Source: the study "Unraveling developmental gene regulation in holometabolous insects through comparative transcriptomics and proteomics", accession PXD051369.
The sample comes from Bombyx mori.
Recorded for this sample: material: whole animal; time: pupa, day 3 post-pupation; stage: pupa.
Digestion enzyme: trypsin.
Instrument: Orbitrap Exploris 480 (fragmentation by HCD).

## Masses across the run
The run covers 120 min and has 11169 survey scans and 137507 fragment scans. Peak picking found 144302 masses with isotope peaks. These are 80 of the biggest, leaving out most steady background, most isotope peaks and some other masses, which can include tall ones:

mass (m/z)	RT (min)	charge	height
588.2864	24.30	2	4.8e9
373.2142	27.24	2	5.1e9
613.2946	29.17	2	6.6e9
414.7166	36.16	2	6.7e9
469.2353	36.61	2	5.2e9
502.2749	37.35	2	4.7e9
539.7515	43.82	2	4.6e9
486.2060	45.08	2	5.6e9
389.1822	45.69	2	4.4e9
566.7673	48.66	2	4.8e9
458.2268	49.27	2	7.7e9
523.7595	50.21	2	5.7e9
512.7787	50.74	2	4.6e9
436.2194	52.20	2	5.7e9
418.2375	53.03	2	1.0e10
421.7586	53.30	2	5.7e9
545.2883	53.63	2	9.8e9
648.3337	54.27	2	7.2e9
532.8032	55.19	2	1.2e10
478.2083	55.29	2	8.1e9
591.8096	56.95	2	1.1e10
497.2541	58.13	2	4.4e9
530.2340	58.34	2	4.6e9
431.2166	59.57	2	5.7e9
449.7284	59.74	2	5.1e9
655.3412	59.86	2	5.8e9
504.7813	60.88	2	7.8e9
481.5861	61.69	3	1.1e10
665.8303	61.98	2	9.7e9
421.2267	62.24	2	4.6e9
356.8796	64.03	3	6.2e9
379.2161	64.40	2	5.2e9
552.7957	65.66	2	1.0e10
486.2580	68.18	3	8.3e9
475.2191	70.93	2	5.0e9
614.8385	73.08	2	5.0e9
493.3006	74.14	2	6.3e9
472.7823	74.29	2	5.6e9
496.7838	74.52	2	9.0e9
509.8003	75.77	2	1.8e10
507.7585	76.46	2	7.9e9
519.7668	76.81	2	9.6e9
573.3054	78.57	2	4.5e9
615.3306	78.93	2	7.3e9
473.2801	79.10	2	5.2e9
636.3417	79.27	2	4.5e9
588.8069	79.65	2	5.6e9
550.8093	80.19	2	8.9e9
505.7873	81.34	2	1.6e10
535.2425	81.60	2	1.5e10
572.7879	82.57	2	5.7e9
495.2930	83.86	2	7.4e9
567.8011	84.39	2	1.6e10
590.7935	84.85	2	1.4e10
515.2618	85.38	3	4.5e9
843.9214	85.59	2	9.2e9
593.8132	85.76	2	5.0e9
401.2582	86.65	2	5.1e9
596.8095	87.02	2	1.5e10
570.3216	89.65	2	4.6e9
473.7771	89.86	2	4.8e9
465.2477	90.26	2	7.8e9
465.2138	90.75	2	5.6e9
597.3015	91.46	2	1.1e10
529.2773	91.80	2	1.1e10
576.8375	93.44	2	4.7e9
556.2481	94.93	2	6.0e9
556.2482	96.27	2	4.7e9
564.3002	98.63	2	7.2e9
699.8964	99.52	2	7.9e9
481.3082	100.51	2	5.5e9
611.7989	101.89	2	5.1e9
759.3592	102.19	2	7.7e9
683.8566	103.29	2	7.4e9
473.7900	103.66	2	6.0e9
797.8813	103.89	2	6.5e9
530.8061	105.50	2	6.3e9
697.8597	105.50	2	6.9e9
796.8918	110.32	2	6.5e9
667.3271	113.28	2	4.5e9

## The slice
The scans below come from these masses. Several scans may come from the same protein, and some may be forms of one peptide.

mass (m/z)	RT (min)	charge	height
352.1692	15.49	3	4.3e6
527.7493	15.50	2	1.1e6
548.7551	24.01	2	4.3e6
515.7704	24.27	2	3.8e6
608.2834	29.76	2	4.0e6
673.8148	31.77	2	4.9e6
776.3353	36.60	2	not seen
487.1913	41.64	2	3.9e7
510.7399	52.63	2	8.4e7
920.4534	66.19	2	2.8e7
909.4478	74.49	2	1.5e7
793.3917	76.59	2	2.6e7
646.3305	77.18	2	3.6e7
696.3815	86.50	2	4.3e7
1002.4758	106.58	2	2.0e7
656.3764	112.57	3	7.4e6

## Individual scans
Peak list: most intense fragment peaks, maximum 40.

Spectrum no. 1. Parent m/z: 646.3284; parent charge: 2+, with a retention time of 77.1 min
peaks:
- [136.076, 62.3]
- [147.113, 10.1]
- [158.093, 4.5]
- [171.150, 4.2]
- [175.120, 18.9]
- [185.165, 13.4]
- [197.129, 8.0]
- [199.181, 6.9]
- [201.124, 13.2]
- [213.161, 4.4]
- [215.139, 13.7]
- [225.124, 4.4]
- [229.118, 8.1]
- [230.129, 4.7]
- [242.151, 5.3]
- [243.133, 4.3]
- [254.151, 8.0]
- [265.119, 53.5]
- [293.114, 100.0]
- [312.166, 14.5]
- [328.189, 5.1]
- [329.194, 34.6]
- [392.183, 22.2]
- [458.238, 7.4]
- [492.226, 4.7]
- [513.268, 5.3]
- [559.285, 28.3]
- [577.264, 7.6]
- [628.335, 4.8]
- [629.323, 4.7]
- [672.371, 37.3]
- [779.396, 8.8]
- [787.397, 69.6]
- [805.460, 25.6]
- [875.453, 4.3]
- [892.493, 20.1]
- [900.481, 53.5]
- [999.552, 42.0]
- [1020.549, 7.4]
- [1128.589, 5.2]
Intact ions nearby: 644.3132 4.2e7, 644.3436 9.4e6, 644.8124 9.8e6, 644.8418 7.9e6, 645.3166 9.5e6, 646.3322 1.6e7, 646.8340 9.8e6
Sequence: YEVIDITEPGR (99%)
From: SH3 domain-binding glutamic acid-rich protein homolog (101738976, A0A8R1WH59)
Annotation: imm. Y = 136.076 | y1-NH3+ = 158.093 | y1+ = 175.120 | int VI-CO = 185.165 | int IT-H2O = 197.129 | int EV-CO = 201.124 | int VI = 213.161 | int IT = 215.139 | int EV = 229.118 | a2+ = 265.119 | b2+ = 293.114 | y3-NH3+ = 312.166 | int VID = 328.189 | y3+ = 329.194 | b3+ = 392.183 | y4+ = 458.238 | y5+ = 559.285 | y6+ = 672.371 | y7+ = 787.397 | y8+ = 900.481 | y9+ = 999.552 | y10+ = 1128.589

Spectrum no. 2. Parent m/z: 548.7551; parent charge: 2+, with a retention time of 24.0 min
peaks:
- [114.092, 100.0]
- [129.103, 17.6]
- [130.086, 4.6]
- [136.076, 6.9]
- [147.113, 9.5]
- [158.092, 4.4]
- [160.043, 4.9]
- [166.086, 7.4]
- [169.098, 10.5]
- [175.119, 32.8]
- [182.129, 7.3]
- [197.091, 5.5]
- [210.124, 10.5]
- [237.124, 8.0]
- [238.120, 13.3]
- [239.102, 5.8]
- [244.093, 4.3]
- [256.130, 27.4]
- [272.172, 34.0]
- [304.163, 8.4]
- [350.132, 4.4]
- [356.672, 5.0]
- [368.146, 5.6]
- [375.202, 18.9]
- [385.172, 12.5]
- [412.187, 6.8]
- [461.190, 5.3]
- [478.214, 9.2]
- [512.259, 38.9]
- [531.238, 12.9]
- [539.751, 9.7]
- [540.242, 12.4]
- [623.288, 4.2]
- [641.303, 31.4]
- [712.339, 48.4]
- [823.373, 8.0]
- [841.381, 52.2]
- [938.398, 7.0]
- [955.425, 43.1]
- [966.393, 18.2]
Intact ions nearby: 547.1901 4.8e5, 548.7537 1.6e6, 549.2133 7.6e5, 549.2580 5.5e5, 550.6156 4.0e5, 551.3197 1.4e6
Sequence: (ac)-VNEAEHAER (75%)
From: Uncharacterized protein (A0A8R2AFH7), if the peptide is right
Annotation: a1+ = 114.092 | y1-NH3+ = 158.092 | y1+ = 175.119 | b2-H2O+ = 238.120 | b2-NH3+ = 239.102 | int NE = 244.093 | b2+ = 256.130 | y2+ = 304.163 | y6++ = 356.672 | b3-NH3+ = 368.146 | y3+ = 375.202 | b3+ = 385.172 | y7-H2O++ = 412.187 | y8++ = 478.214 | y4+ = 512.259 | precursor-H2O++ = 539.751 | precursor-NH3++ = 540.242 | y5-H2O+ = 623.288 | y5+ = 641.303 | y6+ = 712.339 | y7-H2O+ = 823.373 | y7+ = 841.381 | y8-NH3+ = 938.398 | y8+ = 955.425

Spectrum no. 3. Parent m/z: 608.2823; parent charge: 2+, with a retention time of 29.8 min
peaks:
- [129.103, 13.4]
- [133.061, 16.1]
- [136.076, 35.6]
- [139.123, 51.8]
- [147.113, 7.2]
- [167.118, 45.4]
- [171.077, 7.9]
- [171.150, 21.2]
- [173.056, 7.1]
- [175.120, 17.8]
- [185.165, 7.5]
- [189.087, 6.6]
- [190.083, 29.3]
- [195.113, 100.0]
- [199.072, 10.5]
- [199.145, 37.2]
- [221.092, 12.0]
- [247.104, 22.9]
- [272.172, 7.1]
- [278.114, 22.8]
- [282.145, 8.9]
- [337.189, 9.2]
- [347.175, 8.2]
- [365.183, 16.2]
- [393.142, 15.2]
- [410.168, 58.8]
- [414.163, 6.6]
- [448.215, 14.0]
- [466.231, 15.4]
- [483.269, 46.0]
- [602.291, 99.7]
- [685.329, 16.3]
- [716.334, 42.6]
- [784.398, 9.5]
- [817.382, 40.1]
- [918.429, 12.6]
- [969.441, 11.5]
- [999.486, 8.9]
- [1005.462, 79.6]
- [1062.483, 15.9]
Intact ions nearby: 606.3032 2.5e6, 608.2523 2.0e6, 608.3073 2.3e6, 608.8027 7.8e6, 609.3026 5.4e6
Sequence: (ac)-SSGGTVSDPNPR (40%)
From: SH3 domain-binding glutamic acid-rich protein homolog (101738976, A0A8R1WH59), if the peptide is right
Annotation: y1+ = 175.120 | a2+ = 189.087 | b2-H2O+ = 199.072 | y2+ = 272.172 | b5-H2O+ = 414.163 | y4+ = 483.269 | y6+ = 685.329 | y7+ = 784.398 | y10+ = 999.486

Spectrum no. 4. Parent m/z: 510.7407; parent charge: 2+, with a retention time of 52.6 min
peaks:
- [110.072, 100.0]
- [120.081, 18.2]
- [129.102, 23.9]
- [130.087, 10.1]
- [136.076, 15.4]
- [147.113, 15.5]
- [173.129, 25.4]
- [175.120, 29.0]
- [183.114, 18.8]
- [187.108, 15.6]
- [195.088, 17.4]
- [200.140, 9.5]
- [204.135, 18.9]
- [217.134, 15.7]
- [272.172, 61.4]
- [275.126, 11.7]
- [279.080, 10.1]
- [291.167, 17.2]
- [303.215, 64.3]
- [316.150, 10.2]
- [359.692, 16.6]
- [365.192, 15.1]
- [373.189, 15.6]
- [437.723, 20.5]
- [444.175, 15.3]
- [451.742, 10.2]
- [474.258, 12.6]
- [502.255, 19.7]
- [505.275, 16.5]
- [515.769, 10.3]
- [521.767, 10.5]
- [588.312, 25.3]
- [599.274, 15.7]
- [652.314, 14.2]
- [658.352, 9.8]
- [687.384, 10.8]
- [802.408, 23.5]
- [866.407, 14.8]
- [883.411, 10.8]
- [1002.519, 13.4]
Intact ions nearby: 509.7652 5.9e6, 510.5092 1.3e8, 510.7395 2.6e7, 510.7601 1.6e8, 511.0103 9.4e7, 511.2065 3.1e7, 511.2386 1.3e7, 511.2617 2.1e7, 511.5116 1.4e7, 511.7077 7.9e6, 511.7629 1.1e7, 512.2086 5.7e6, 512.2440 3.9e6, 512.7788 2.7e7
Sequence: HGAWFMSGK (99%)
From: Uncharacterized protein (A0A8R2AFH7)
Annotation: imm. H = 110.072 | imm. F = 120.081 | y1-H2O+ = 129.102 | y1-NH3+ = 130.087 | y1+ = 147.113 | y2-NH3+ = 187.108 | b2+ = 195.088 | y2+ = 204.135 | y3+ = 291.167 | b5+ = 599.274 | y8+ = 883.411

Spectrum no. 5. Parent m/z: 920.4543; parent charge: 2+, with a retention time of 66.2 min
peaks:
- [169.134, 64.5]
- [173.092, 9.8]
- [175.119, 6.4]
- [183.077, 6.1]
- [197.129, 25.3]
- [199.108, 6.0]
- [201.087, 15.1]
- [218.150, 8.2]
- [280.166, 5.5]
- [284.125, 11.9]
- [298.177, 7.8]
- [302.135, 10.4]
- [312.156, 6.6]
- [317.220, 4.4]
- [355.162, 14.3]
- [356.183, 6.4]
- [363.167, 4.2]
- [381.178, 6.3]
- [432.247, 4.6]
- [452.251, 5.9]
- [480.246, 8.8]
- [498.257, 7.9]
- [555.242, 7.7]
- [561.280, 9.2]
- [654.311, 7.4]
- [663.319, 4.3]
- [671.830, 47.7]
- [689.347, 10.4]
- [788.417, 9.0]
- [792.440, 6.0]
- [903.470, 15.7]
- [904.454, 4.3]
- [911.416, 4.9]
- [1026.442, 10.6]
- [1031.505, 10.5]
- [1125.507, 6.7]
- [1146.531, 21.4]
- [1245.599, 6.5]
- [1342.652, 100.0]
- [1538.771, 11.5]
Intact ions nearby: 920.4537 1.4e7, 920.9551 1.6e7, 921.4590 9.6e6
Sequence: EATPVPVDNEVQEDVAK (99%)
From: SH3 domain-binding glutamic acid-rich protein homolog (101738976, A0A8R1WH59)
Annotation: int PV-CO = 169.134 | a2+ = 173.092 | b2-H2O+ = 183.077 | int PV = 197.129 | int TP = 199.108 | b2+ = 201.087 | y2+ = 218.150 | int TPV-H2O = 280.166 | b3-H2O+ = 284.125 | int TPV = 298.177 | b3+ = 302.135 | int PVD = 312.156 | y3+ = 317.220 | b4-H2O+ = 381.178 | y4+ = 432.247 | b5-H2O+ = 480.246 | b5+ = 498.257 | int PVDNE = 555.242 | int PVDNEV = 654.311 | y12-NH3++ = 663.319 | y12++ = 671.830 | y6+ = 689.347 | y7+ = 788.417 | y9+ = 1031.505 | y10+ = 1146.531 | y11+ = 1245.599 | y12+ = 1342.652 | y14+ = 1538.771

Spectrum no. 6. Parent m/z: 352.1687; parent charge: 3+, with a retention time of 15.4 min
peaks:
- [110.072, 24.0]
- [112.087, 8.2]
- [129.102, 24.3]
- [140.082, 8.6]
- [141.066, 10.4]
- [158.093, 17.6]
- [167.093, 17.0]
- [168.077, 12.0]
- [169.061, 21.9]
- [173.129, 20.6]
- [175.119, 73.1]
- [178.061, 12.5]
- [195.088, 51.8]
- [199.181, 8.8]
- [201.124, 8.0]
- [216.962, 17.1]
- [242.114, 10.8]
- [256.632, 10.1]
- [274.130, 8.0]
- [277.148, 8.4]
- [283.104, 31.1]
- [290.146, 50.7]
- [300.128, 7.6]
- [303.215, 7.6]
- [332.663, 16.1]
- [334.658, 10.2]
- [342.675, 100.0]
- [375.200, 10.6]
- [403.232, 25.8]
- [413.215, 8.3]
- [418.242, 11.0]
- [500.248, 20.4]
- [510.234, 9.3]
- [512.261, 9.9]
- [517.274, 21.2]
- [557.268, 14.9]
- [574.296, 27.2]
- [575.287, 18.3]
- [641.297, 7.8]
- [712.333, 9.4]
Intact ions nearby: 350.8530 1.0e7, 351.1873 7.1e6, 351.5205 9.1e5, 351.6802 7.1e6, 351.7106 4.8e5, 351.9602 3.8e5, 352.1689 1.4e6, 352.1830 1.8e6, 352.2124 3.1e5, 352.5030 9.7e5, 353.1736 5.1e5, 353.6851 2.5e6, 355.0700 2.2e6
Sequence: VNEAEHAER (99%)
From: Uncharacterized protein (A0A8R2AFH7)
Annotation: imm. H = 110.072 | imm. R-NH3 = 112.087 | y1-NH3+ = 158.093 | y1+ = 175.119 | y4++ = 256.632 | y3+ = 375.200 | y4+ = 512.261 | y5+ = 641.297 | y6+ = 712.333

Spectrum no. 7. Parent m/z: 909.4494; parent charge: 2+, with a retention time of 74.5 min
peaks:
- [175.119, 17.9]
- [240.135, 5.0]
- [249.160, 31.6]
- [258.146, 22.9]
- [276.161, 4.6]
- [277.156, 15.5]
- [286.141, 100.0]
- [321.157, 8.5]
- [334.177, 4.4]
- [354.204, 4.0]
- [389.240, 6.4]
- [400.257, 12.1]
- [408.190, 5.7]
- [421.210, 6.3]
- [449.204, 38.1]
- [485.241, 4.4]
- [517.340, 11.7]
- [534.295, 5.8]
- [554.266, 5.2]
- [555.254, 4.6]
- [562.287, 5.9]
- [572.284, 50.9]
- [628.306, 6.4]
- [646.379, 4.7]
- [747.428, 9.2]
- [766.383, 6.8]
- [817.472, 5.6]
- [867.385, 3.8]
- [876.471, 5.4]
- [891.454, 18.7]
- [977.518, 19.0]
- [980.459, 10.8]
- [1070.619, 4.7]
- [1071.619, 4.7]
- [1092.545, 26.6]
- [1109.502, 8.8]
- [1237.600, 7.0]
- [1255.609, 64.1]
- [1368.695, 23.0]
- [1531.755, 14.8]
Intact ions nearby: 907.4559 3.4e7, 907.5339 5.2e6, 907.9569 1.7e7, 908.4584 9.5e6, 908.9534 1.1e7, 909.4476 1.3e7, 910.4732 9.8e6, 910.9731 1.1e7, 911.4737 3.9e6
Sequence: DGIYIYDTETEKLEK selected as M+1 (99%)
From: Uncharacterized protein (A0A8R2AFH7)
Annotation: int IY-CO = 249.160 | a3+ = 258.146 | int IY = 277.156 | b3+ = 286.141 | int GIY = 334.177 | y3+ = 389.240 | a4+ = 421.210 | b4+ = 449.204 | y4+ = 517.340 | a5+ = 534.295 | b5+ = 562.287 | y10++ = 628.306 | y5+ = 646.379 | y6+ = 747.428 | y12++ = 766.383 | y7+ = 876.471 | y8+ = 977.518 | y9+ = 1092.545 | y10-H2O+ = 1237.600 | y10+ = 1255.609 | y11+ = 1368.695 | y12+ = 1531.755

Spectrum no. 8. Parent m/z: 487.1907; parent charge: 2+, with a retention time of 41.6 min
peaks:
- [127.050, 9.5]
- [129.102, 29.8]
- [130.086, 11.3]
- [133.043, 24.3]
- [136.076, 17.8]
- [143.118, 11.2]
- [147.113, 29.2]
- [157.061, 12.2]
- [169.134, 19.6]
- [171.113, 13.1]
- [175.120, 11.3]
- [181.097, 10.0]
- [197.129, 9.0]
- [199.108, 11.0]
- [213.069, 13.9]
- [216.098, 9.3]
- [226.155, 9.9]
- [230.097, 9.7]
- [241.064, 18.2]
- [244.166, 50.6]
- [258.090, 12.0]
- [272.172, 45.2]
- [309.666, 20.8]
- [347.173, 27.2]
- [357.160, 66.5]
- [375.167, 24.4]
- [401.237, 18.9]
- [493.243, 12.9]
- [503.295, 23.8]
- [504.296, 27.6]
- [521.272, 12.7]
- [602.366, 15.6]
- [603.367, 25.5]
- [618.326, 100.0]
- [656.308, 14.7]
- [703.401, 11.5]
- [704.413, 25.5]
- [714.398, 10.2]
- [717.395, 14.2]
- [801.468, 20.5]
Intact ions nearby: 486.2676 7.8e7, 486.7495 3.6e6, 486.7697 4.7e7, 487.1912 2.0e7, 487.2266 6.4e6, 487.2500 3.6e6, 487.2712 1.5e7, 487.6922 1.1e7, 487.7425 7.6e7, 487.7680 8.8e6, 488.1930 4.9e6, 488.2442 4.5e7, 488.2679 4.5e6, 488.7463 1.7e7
Sequence: not identified

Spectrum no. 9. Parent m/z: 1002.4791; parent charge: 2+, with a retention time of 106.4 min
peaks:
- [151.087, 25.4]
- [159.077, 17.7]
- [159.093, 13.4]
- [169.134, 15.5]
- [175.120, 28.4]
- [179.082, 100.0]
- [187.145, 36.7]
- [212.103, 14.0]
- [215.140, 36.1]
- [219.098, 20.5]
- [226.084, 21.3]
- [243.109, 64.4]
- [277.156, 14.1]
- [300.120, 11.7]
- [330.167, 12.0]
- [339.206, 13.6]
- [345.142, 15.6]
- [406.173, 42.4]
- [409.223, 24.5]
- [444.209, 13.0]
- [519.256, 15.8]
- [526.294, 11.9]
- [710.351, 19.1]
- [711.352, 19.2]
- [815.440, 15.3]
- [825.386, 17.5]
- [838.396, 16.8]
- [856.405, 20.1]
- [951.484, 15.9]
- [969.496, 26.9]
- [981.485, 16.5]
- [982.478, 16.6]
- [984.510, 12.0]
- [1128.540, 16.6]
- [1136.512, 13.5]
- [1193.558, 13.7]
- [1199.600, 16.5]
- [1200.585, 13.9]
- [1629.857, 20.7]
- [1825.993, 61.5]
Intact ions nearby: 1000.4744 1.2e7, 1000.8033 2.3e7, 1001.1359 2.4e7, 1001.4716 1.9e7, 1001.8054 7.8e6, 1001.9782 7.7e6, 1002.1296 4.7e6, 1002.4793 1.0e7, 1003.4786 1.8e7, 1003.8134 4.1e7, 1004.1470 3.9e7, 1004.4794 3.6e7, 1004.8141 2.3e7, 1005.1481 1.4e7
Sequence: TIDNPSDLLIESEQAASAE selected as M+1 (90%)
From: SH3 domain-binding glutamic acid-rich protein homolog (101738976, A0A8R1WH59)
Annotation: a2+ = 187.145 | b2+ = 215.140 | y2+ = 219.098 | int PSD = 300.120 | b3+ = 330.167 | int SEQ = 345.142 | b4+ = 444.209 | b8-H2O+ = 838.396 | b8+ = 856.405 | b9-H2O+ = 951.484 | b9+ = 969.496

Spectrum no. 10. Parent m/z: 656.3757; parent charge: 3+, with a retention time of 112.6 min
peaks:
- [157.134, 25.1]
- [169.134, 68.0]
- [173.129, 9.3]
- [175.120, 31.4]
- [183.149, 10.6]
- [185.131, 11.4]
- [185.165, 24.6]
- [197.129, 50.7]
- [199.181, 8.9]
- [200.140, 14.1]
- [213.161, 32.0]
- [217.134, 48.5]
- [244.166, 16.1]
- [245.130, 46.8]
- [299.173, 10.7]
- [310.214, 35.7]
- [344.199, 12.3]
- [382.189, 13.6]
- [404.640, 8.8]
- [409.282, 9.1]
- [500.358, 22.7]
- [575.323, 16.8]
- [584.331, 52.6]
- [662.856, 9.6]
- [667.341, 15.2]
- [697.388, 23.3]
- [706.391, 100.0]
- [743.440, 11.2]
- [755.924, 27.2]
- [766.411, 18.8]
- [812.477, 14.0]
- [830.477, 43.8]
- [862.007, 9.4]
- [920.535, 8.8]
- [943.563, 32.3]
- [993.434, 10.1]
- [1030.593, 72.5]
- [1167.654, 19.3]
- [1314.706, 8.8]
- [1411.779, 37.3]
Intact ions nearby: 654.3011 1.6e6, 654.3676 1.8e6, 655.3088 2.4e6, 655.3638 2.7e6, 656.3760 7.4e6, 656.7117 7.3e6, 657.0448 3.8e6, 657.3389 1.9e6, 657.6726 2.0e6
Sequence: FPVLVPFHSLSQDLLVR (99%)
From: ClpX-type ZB domain-containing protein (A0A8R2R627)
Annotation: int PV-CO = 169.134 | y1+ = 175.120 | int VL-CO = 185.165 | int PV = 197.129 | int VL = 213.161 | a2+ = 217.134 | b2+ = 245.130 | int PVL = 310.214 | b3+ = 344.199 | int PFH = 382.189 | int PVLV = 409.282 | y4+ = 500.358 | y10-H2O++ = 575.323 | y10++ = 584.331 | y12-H2O++ = 697.388 | y12++ = 706.391 | y6+ = 743.440 | y13++ = 755.924 | y7+ = 830.477 | y15++ = 862.007 | y8+ = 943.563 | y9+ = 1030.593 | y10+ = 1167.654 | y12+ = 1411.779

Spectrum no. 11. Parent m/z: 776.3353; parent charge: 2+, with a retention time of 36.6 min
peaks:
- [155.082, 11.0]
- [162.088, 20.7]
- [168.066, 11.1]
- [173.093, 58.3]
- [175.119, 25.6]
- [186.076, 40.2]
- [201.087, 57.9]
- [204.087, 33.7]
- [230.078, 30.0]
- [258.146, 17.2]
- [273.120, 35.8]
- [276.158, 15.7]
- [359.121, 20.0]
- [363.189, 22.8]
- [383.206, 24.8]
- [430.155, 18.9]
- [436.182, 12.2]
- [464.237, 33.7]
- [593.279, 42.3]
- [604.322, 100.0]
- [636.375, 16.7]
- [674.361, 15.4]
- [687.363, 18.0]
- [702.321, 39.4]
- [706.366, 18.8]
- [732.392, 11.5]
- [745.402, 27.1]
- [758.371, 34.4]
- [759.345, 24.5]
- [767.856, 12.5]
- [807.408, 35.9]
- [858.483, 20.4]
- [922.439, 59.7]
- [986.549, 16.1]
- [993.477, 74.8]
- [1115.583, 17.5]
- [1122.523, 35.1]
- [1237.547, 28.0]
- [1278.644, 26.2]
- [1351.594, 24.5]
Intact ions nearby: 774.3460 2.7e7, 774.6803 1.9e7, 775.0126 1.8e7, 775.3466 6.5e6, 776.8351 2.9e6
Sequence: AENDEADTIETSEK (99%)
From: SH3 domain-binding glutamic acid-rich protein homolog (101738976, A0A8R1WH59)
Annotation: a2+ = 173.093 | b2+ = 201.087 | int ND = 230.078 | y2-H2O+ = 258.146 | y2+ = 276.158 | int END = 359.121 | y3+ = 363.189 | b4+ = 430.155 | y4+ = 464.237 | y5+ = 593.279 | y6+ = 706.366 | y7+ = 807.408 | y8+ = 922.439 | y9+ = 993.477 | y10+ = 1122.523 | y11+ = 1237.547 | y12+ = 1351.594

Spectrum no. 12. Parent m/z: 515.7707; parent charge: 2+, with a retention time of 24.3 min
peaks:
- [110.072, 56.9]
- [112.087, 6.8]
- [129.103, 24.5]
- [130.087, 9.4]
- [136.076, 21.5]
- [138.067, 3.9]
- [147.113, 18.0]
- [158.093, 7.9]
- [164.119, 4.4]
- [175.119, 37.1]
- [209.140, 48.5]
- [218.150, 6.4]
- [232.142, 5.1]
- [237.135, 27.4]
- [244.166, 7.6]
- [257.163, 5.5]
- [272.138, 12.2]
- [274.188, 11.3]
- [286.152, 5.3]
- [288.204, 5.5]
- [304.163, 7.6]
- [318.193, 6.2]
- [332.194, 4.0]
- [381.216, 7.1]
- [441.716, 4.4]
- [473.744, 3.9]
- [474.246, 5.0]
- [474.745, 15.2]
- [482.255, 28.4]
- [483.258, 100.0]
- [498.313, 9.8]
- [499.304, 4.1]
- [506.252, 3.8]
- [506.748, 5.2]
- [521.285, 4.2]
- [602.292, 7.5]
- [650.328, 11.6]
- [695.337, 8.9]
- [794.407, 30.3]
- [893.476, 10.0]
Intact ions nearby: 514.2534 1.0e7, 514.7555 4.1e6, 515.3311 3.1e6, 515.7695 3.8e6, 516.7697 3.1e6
Sequence: HVVGQEYAK (99%)
From: ClpX-type ZB domain-containing protein (A0A8R2R627)
Annotation: imm. H = 110.072 | y1-H2O+ = 129.103 | y1-NH3+ = 130.087 | imm. Y = 136.076 | y1+ = 147.113 | a2+ = 209.140 | y2+ = 218.150 | b2+ = 237.135 | b3-H2O+ = 318.193 | y3+ = 381.216 | b5+ = 521.285 | b6+ = 650.328 | y6+ = 695.337 | y7+ = 794.407 | y8+ = 893.476

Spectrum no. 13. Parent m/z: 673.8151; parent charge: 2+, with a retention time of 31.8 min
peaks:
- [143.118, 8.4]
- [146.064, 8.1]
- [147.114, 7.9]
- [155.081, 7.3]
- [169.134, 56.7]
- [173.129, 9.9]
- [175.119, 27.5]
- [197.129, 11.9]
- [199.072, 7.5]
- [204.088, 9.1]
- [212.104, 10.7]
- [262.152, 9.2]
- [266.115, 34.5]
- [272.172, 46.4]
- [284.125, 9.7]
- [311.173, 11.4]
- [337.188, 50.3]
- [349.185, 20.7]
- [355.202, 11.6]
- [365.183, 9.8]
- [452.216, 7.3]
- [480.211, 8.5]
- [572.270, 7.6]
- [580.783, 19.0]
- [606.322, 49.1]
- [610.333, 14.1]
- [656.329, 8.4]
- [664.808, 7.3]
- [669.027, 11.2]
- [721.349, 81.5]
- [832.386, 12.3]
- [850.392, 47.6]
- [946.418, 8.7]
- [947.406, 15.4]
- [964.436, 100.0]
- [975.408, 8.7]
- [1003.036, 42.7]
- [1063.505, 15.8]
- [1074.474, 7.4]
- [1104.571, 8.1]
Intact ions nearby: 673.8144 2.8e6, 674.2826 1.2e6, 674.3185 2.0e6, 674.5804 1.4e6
Sequence: EGPVNEN(deam)GTVSSR (99%)
From: SH3 domain-binding glutamic acid-rich protein homolog (101738976, A0A8R1WH59)
Annotation: int GP = 155.081 | int PV-CO = 169.134 | y1+ = 175.119 | int PV = 197.129 | y2+ = 262.152 | b3-H2O+ = 266.115 | b3+ = 284.125 | int PVN = 311.173 | y3+ = 349.185 | b4-H2O+ = 365.183 | b5-NH3+ = 480.211 | y11-NH3++ = 572.270 | y11++ = 580.783 | y6+ = 606.322 | precursor-H2O++ = 664.808 | y7+ = 721.349 | y8-H2O+ = 832.386 | y8+ = 850.392 | y9-H2O+ = 946.418 | y9-NH3+ = 947.406 | y9+ = 964.436 | y10+ = 1063.505

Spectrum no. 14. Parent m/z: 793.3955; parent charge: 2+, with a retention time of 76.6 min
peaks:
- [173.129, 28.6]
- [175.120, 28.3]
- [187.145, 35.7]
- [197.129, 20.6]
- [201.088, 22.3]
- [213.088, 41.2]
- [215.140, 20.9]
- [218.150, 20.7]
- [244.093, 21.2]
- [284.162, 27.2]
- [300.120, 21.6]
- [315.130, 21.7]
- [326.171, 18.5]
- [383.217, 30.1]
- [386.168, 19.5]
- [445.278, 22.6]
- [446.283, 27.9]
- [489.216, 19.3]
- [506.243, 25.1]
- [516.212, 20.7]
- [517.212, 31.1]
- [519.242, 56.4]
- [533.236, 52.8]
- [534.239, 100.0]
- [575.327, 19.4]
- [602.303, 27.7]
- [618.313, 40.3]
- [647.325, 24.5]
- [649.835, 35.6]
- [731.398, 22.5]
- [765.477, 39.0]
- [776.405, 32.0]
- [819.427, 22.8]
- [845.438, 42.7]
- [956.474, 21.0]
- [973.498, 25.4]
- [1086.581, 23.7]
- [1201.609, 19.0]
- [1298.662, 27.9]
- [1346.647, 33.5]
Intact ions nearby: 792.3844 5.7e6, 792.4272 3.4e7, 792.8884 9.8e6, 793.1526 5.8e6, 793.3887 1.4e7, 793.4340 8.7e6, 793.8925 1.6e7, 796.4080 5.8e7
Sequence: EASPDLQNLVGDEAK (90%)
From: SH3 domain-binding glutamic acid-rich protein homolog (101738976, A0A8R1WH59)
Annotation: b2+ = 201.088 | y2+ = 218.150 | int SPD = 300.120 | int PDL = 326.171 | y5+ = 519.242 | y6+ = 618.313 | y12++ = 649.835 | y7+ = 731.398 | y8+ = 845.438 | y9-NH3+ = 956.474 | y9+ = 973.498 | y10+ = 1086.581 | y11+ = 1201.609 | y12+ = 1298.662

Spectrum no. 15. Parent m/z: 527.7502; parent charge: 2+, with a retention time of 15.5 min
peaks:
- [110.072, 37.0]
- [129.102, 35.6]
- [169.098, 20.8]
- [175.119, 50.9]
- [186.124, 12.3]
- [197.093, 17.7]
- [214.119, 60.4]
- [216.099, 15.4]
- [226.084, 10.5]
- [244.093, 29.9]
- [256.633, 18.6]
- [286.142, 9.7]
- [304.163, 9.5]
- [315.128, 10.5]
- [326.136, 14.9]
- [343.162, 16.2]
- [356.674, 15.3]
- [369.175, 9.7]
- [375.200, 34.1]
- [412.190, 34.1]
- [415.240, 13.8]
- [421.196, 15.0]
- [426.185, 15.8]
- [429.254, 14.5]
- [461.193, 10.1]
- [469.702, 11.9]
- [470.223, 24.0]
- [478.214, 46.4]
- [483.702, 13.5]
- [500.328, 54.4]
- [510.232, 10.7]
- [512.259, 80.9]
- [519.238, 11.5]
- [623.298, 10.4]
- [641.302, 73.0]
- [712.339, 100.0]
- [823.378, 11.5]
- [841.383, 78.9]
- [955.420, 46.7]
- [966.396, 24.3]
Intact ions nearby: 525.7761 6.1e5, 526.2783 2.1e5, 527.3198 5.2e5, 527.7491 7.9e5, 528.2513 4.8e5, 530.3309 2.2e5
Same neutral mass as scan 6, in a different charge state and at about the same time. Shared peaks include that scan's y1+, y3+, y4+, y4++, y5+ and y6+.
Sequence: VNEAEHAER (99%)
From: Uncharacterized protein (A0A8R2AFH7)
Annotation: imm. H = 110.072 | y1+ = 175.119 | a2+ = 186.124 | b2-NH3+ = 197.093 | b2+ = 214.119 | int NE-CO = 216.099 | int NE-H2O = 226.084 | int NE = 244.093 | y4++ = 256.633 | y2+ = 304.163 | int NEA = 315.128 | b3-NH3+ = 326.136 | b3+ = 343.162 | y6++ = 356.674 | y3+ = 375.200 | y7-H2O++ = 412.190 | y7++ = 421.196 | y8-NH3++ = 469.702 | y8++ = 478.214 | y4+ = 512.259 | precursor-NH3++ = 519.238 | y5-H2O+ = 623.298 | y5+ = 641.302 | y6+ = 712.339 | y7-H2O+ = 823.378 | y7+ = 841.383 | y8+ = 955.420

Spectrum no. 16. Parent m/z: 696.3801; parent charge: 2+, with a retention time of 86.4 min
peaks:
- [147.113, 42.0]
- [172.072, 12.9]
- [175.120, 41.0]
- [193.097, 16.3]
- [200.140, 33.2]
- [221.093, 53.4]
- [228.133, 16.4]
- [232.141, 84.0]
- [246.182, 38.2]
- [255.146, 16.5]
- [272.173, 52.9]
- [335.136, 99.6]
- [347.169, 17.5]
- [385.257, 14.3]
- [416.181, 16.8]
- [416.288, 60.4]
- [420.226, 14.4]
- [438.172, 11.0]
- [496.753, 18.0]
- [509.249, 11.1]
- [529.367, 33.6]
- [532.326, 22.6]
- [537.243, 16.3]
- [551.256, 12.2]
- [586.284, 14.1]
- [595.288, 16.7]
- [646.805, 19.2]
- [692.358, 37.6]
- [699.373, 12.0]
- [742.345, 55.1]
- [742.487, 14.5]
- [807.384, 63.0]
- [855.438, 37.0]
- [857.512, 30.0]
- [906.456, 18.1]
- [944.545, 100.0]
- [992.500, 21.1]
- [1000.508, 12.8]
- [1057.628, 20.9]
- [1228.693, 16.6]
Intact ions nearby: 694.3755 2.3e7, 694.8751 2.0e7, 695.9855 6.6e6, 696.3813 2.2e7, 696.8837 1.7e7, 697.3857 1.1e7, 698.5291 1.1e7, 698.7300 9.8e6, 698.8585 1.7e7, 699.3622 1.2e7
Sequence: YGNLSDNVIGIVK (99%)
From: Uncharacterized protein (A0A8R2AFH7)
Annotation: y1+ = 147.113 | int GN = 172.072 | a2+ = 193.097 | int NL-CO = 200.140 | b2+ = 221.093 | int NL = 228.133 | y2+ = 246.182 | b3+ = 335.136 | int SDNV = 416.181 | y4+ = 416.288 | y5+ = 529.367 | y7+ = 742.487 | y8+ = 857.512 | y9+ = 944.545 | y10+ = 1057.628 | y12+ = 1228.693

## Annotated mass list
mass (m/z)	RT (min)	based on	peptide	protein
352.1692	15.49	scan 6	VNEAEHAER	Uncharacterized protein (A0A8R2AFH7)
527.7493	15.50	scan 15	VNEAEHAER	Uncharacterized protein (A0A8R2AFH7)
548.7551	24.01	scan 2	(ac)-VNEAEHAER (uncertain)	Uncharacterized protein (A0A8R2AFH7), if the peptide is right
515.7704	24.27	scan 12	HVVGQEYAK	ClpX-type ZB domain-containing protein (A0A8R2R627)
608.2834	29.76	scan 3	(ac)-SSGGTVSDPNPR (only a guess)	SH3 domain-binding glutamic acid-rich protein homolog (A0A8R1WH59), if the peptide is right
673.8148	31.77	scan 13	EGPVNEN(deam)GTVSSR	SH3 domain-binding glutamic acid-rich protein homolog (A0A8R1WH59)
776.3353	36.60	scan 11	AENDEADTIETSEK	SH3 domain-binding glutamic acid-rich protein homolog (A0A8R1WH59)
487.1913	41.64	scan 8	no label	-
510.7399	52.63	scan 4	HGAWFMSGK	Uncharacterized protein (A0A8R2AFH7)
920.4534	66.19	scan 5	EATPVPVDNEVQEDVAK	SH3 domain-binding glutamic acid-rich protein homolog (A0A8R1WH59)
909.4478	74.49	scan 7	DGIYIYDTETEKLEK selected as M+1	Uncharacterized protein (A0A8R2AFH7)
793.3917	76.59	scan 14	EASPDLQNLVGDEAK	SH3 domain-binding glutamic acid-rich protein homolog (A0A8R1WH59)
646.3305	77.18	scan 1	YEVIDITEPGR	SH3 domain-binding glutamic acid-rich protein homolog (A0A8R1WH59)
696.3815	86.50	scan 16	YGNLSDNVIGIVK	Uncharacterized protein (A0A8R2AFH7)
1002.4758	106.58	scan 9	TIDNPSDLLIESEQAASAE selected as M+1	SH3 domain-binding glutamic acid-rich protein homolog (A0A8R1WH59)
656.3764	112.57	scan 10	FPVLVPFHSLSQDLLVR	ClpX-type ZB domain-containing protein (A0A8R2R627)

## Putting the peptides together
- Scans 1, 5, 9, 11, 13 and 14: 6 peptides of SH3 domain-binding glutamic acid-rich protein homolog (101738976, A0A8R1WH59). These scans cover residues 34-44, 143-156, 178-194, 201-215, 239-251 and 268-286 of its 286 residues. Scan 3 may belong here too.
- Scans 4, 6, 7, 15 and 16: 4 peptides of Uncharacterized protein (A0A8R2AFH7). These scans cover residues 116-143, 172-180 and 230-238 of its 282 residues. Scan 2 may belong here too.
- Scans 10 and 12: 2 peptides of ClpX-type ZB domain-containing protein (A0A8R2R627). These scans cover residues 156-164 and 442-458 of its 570 residues.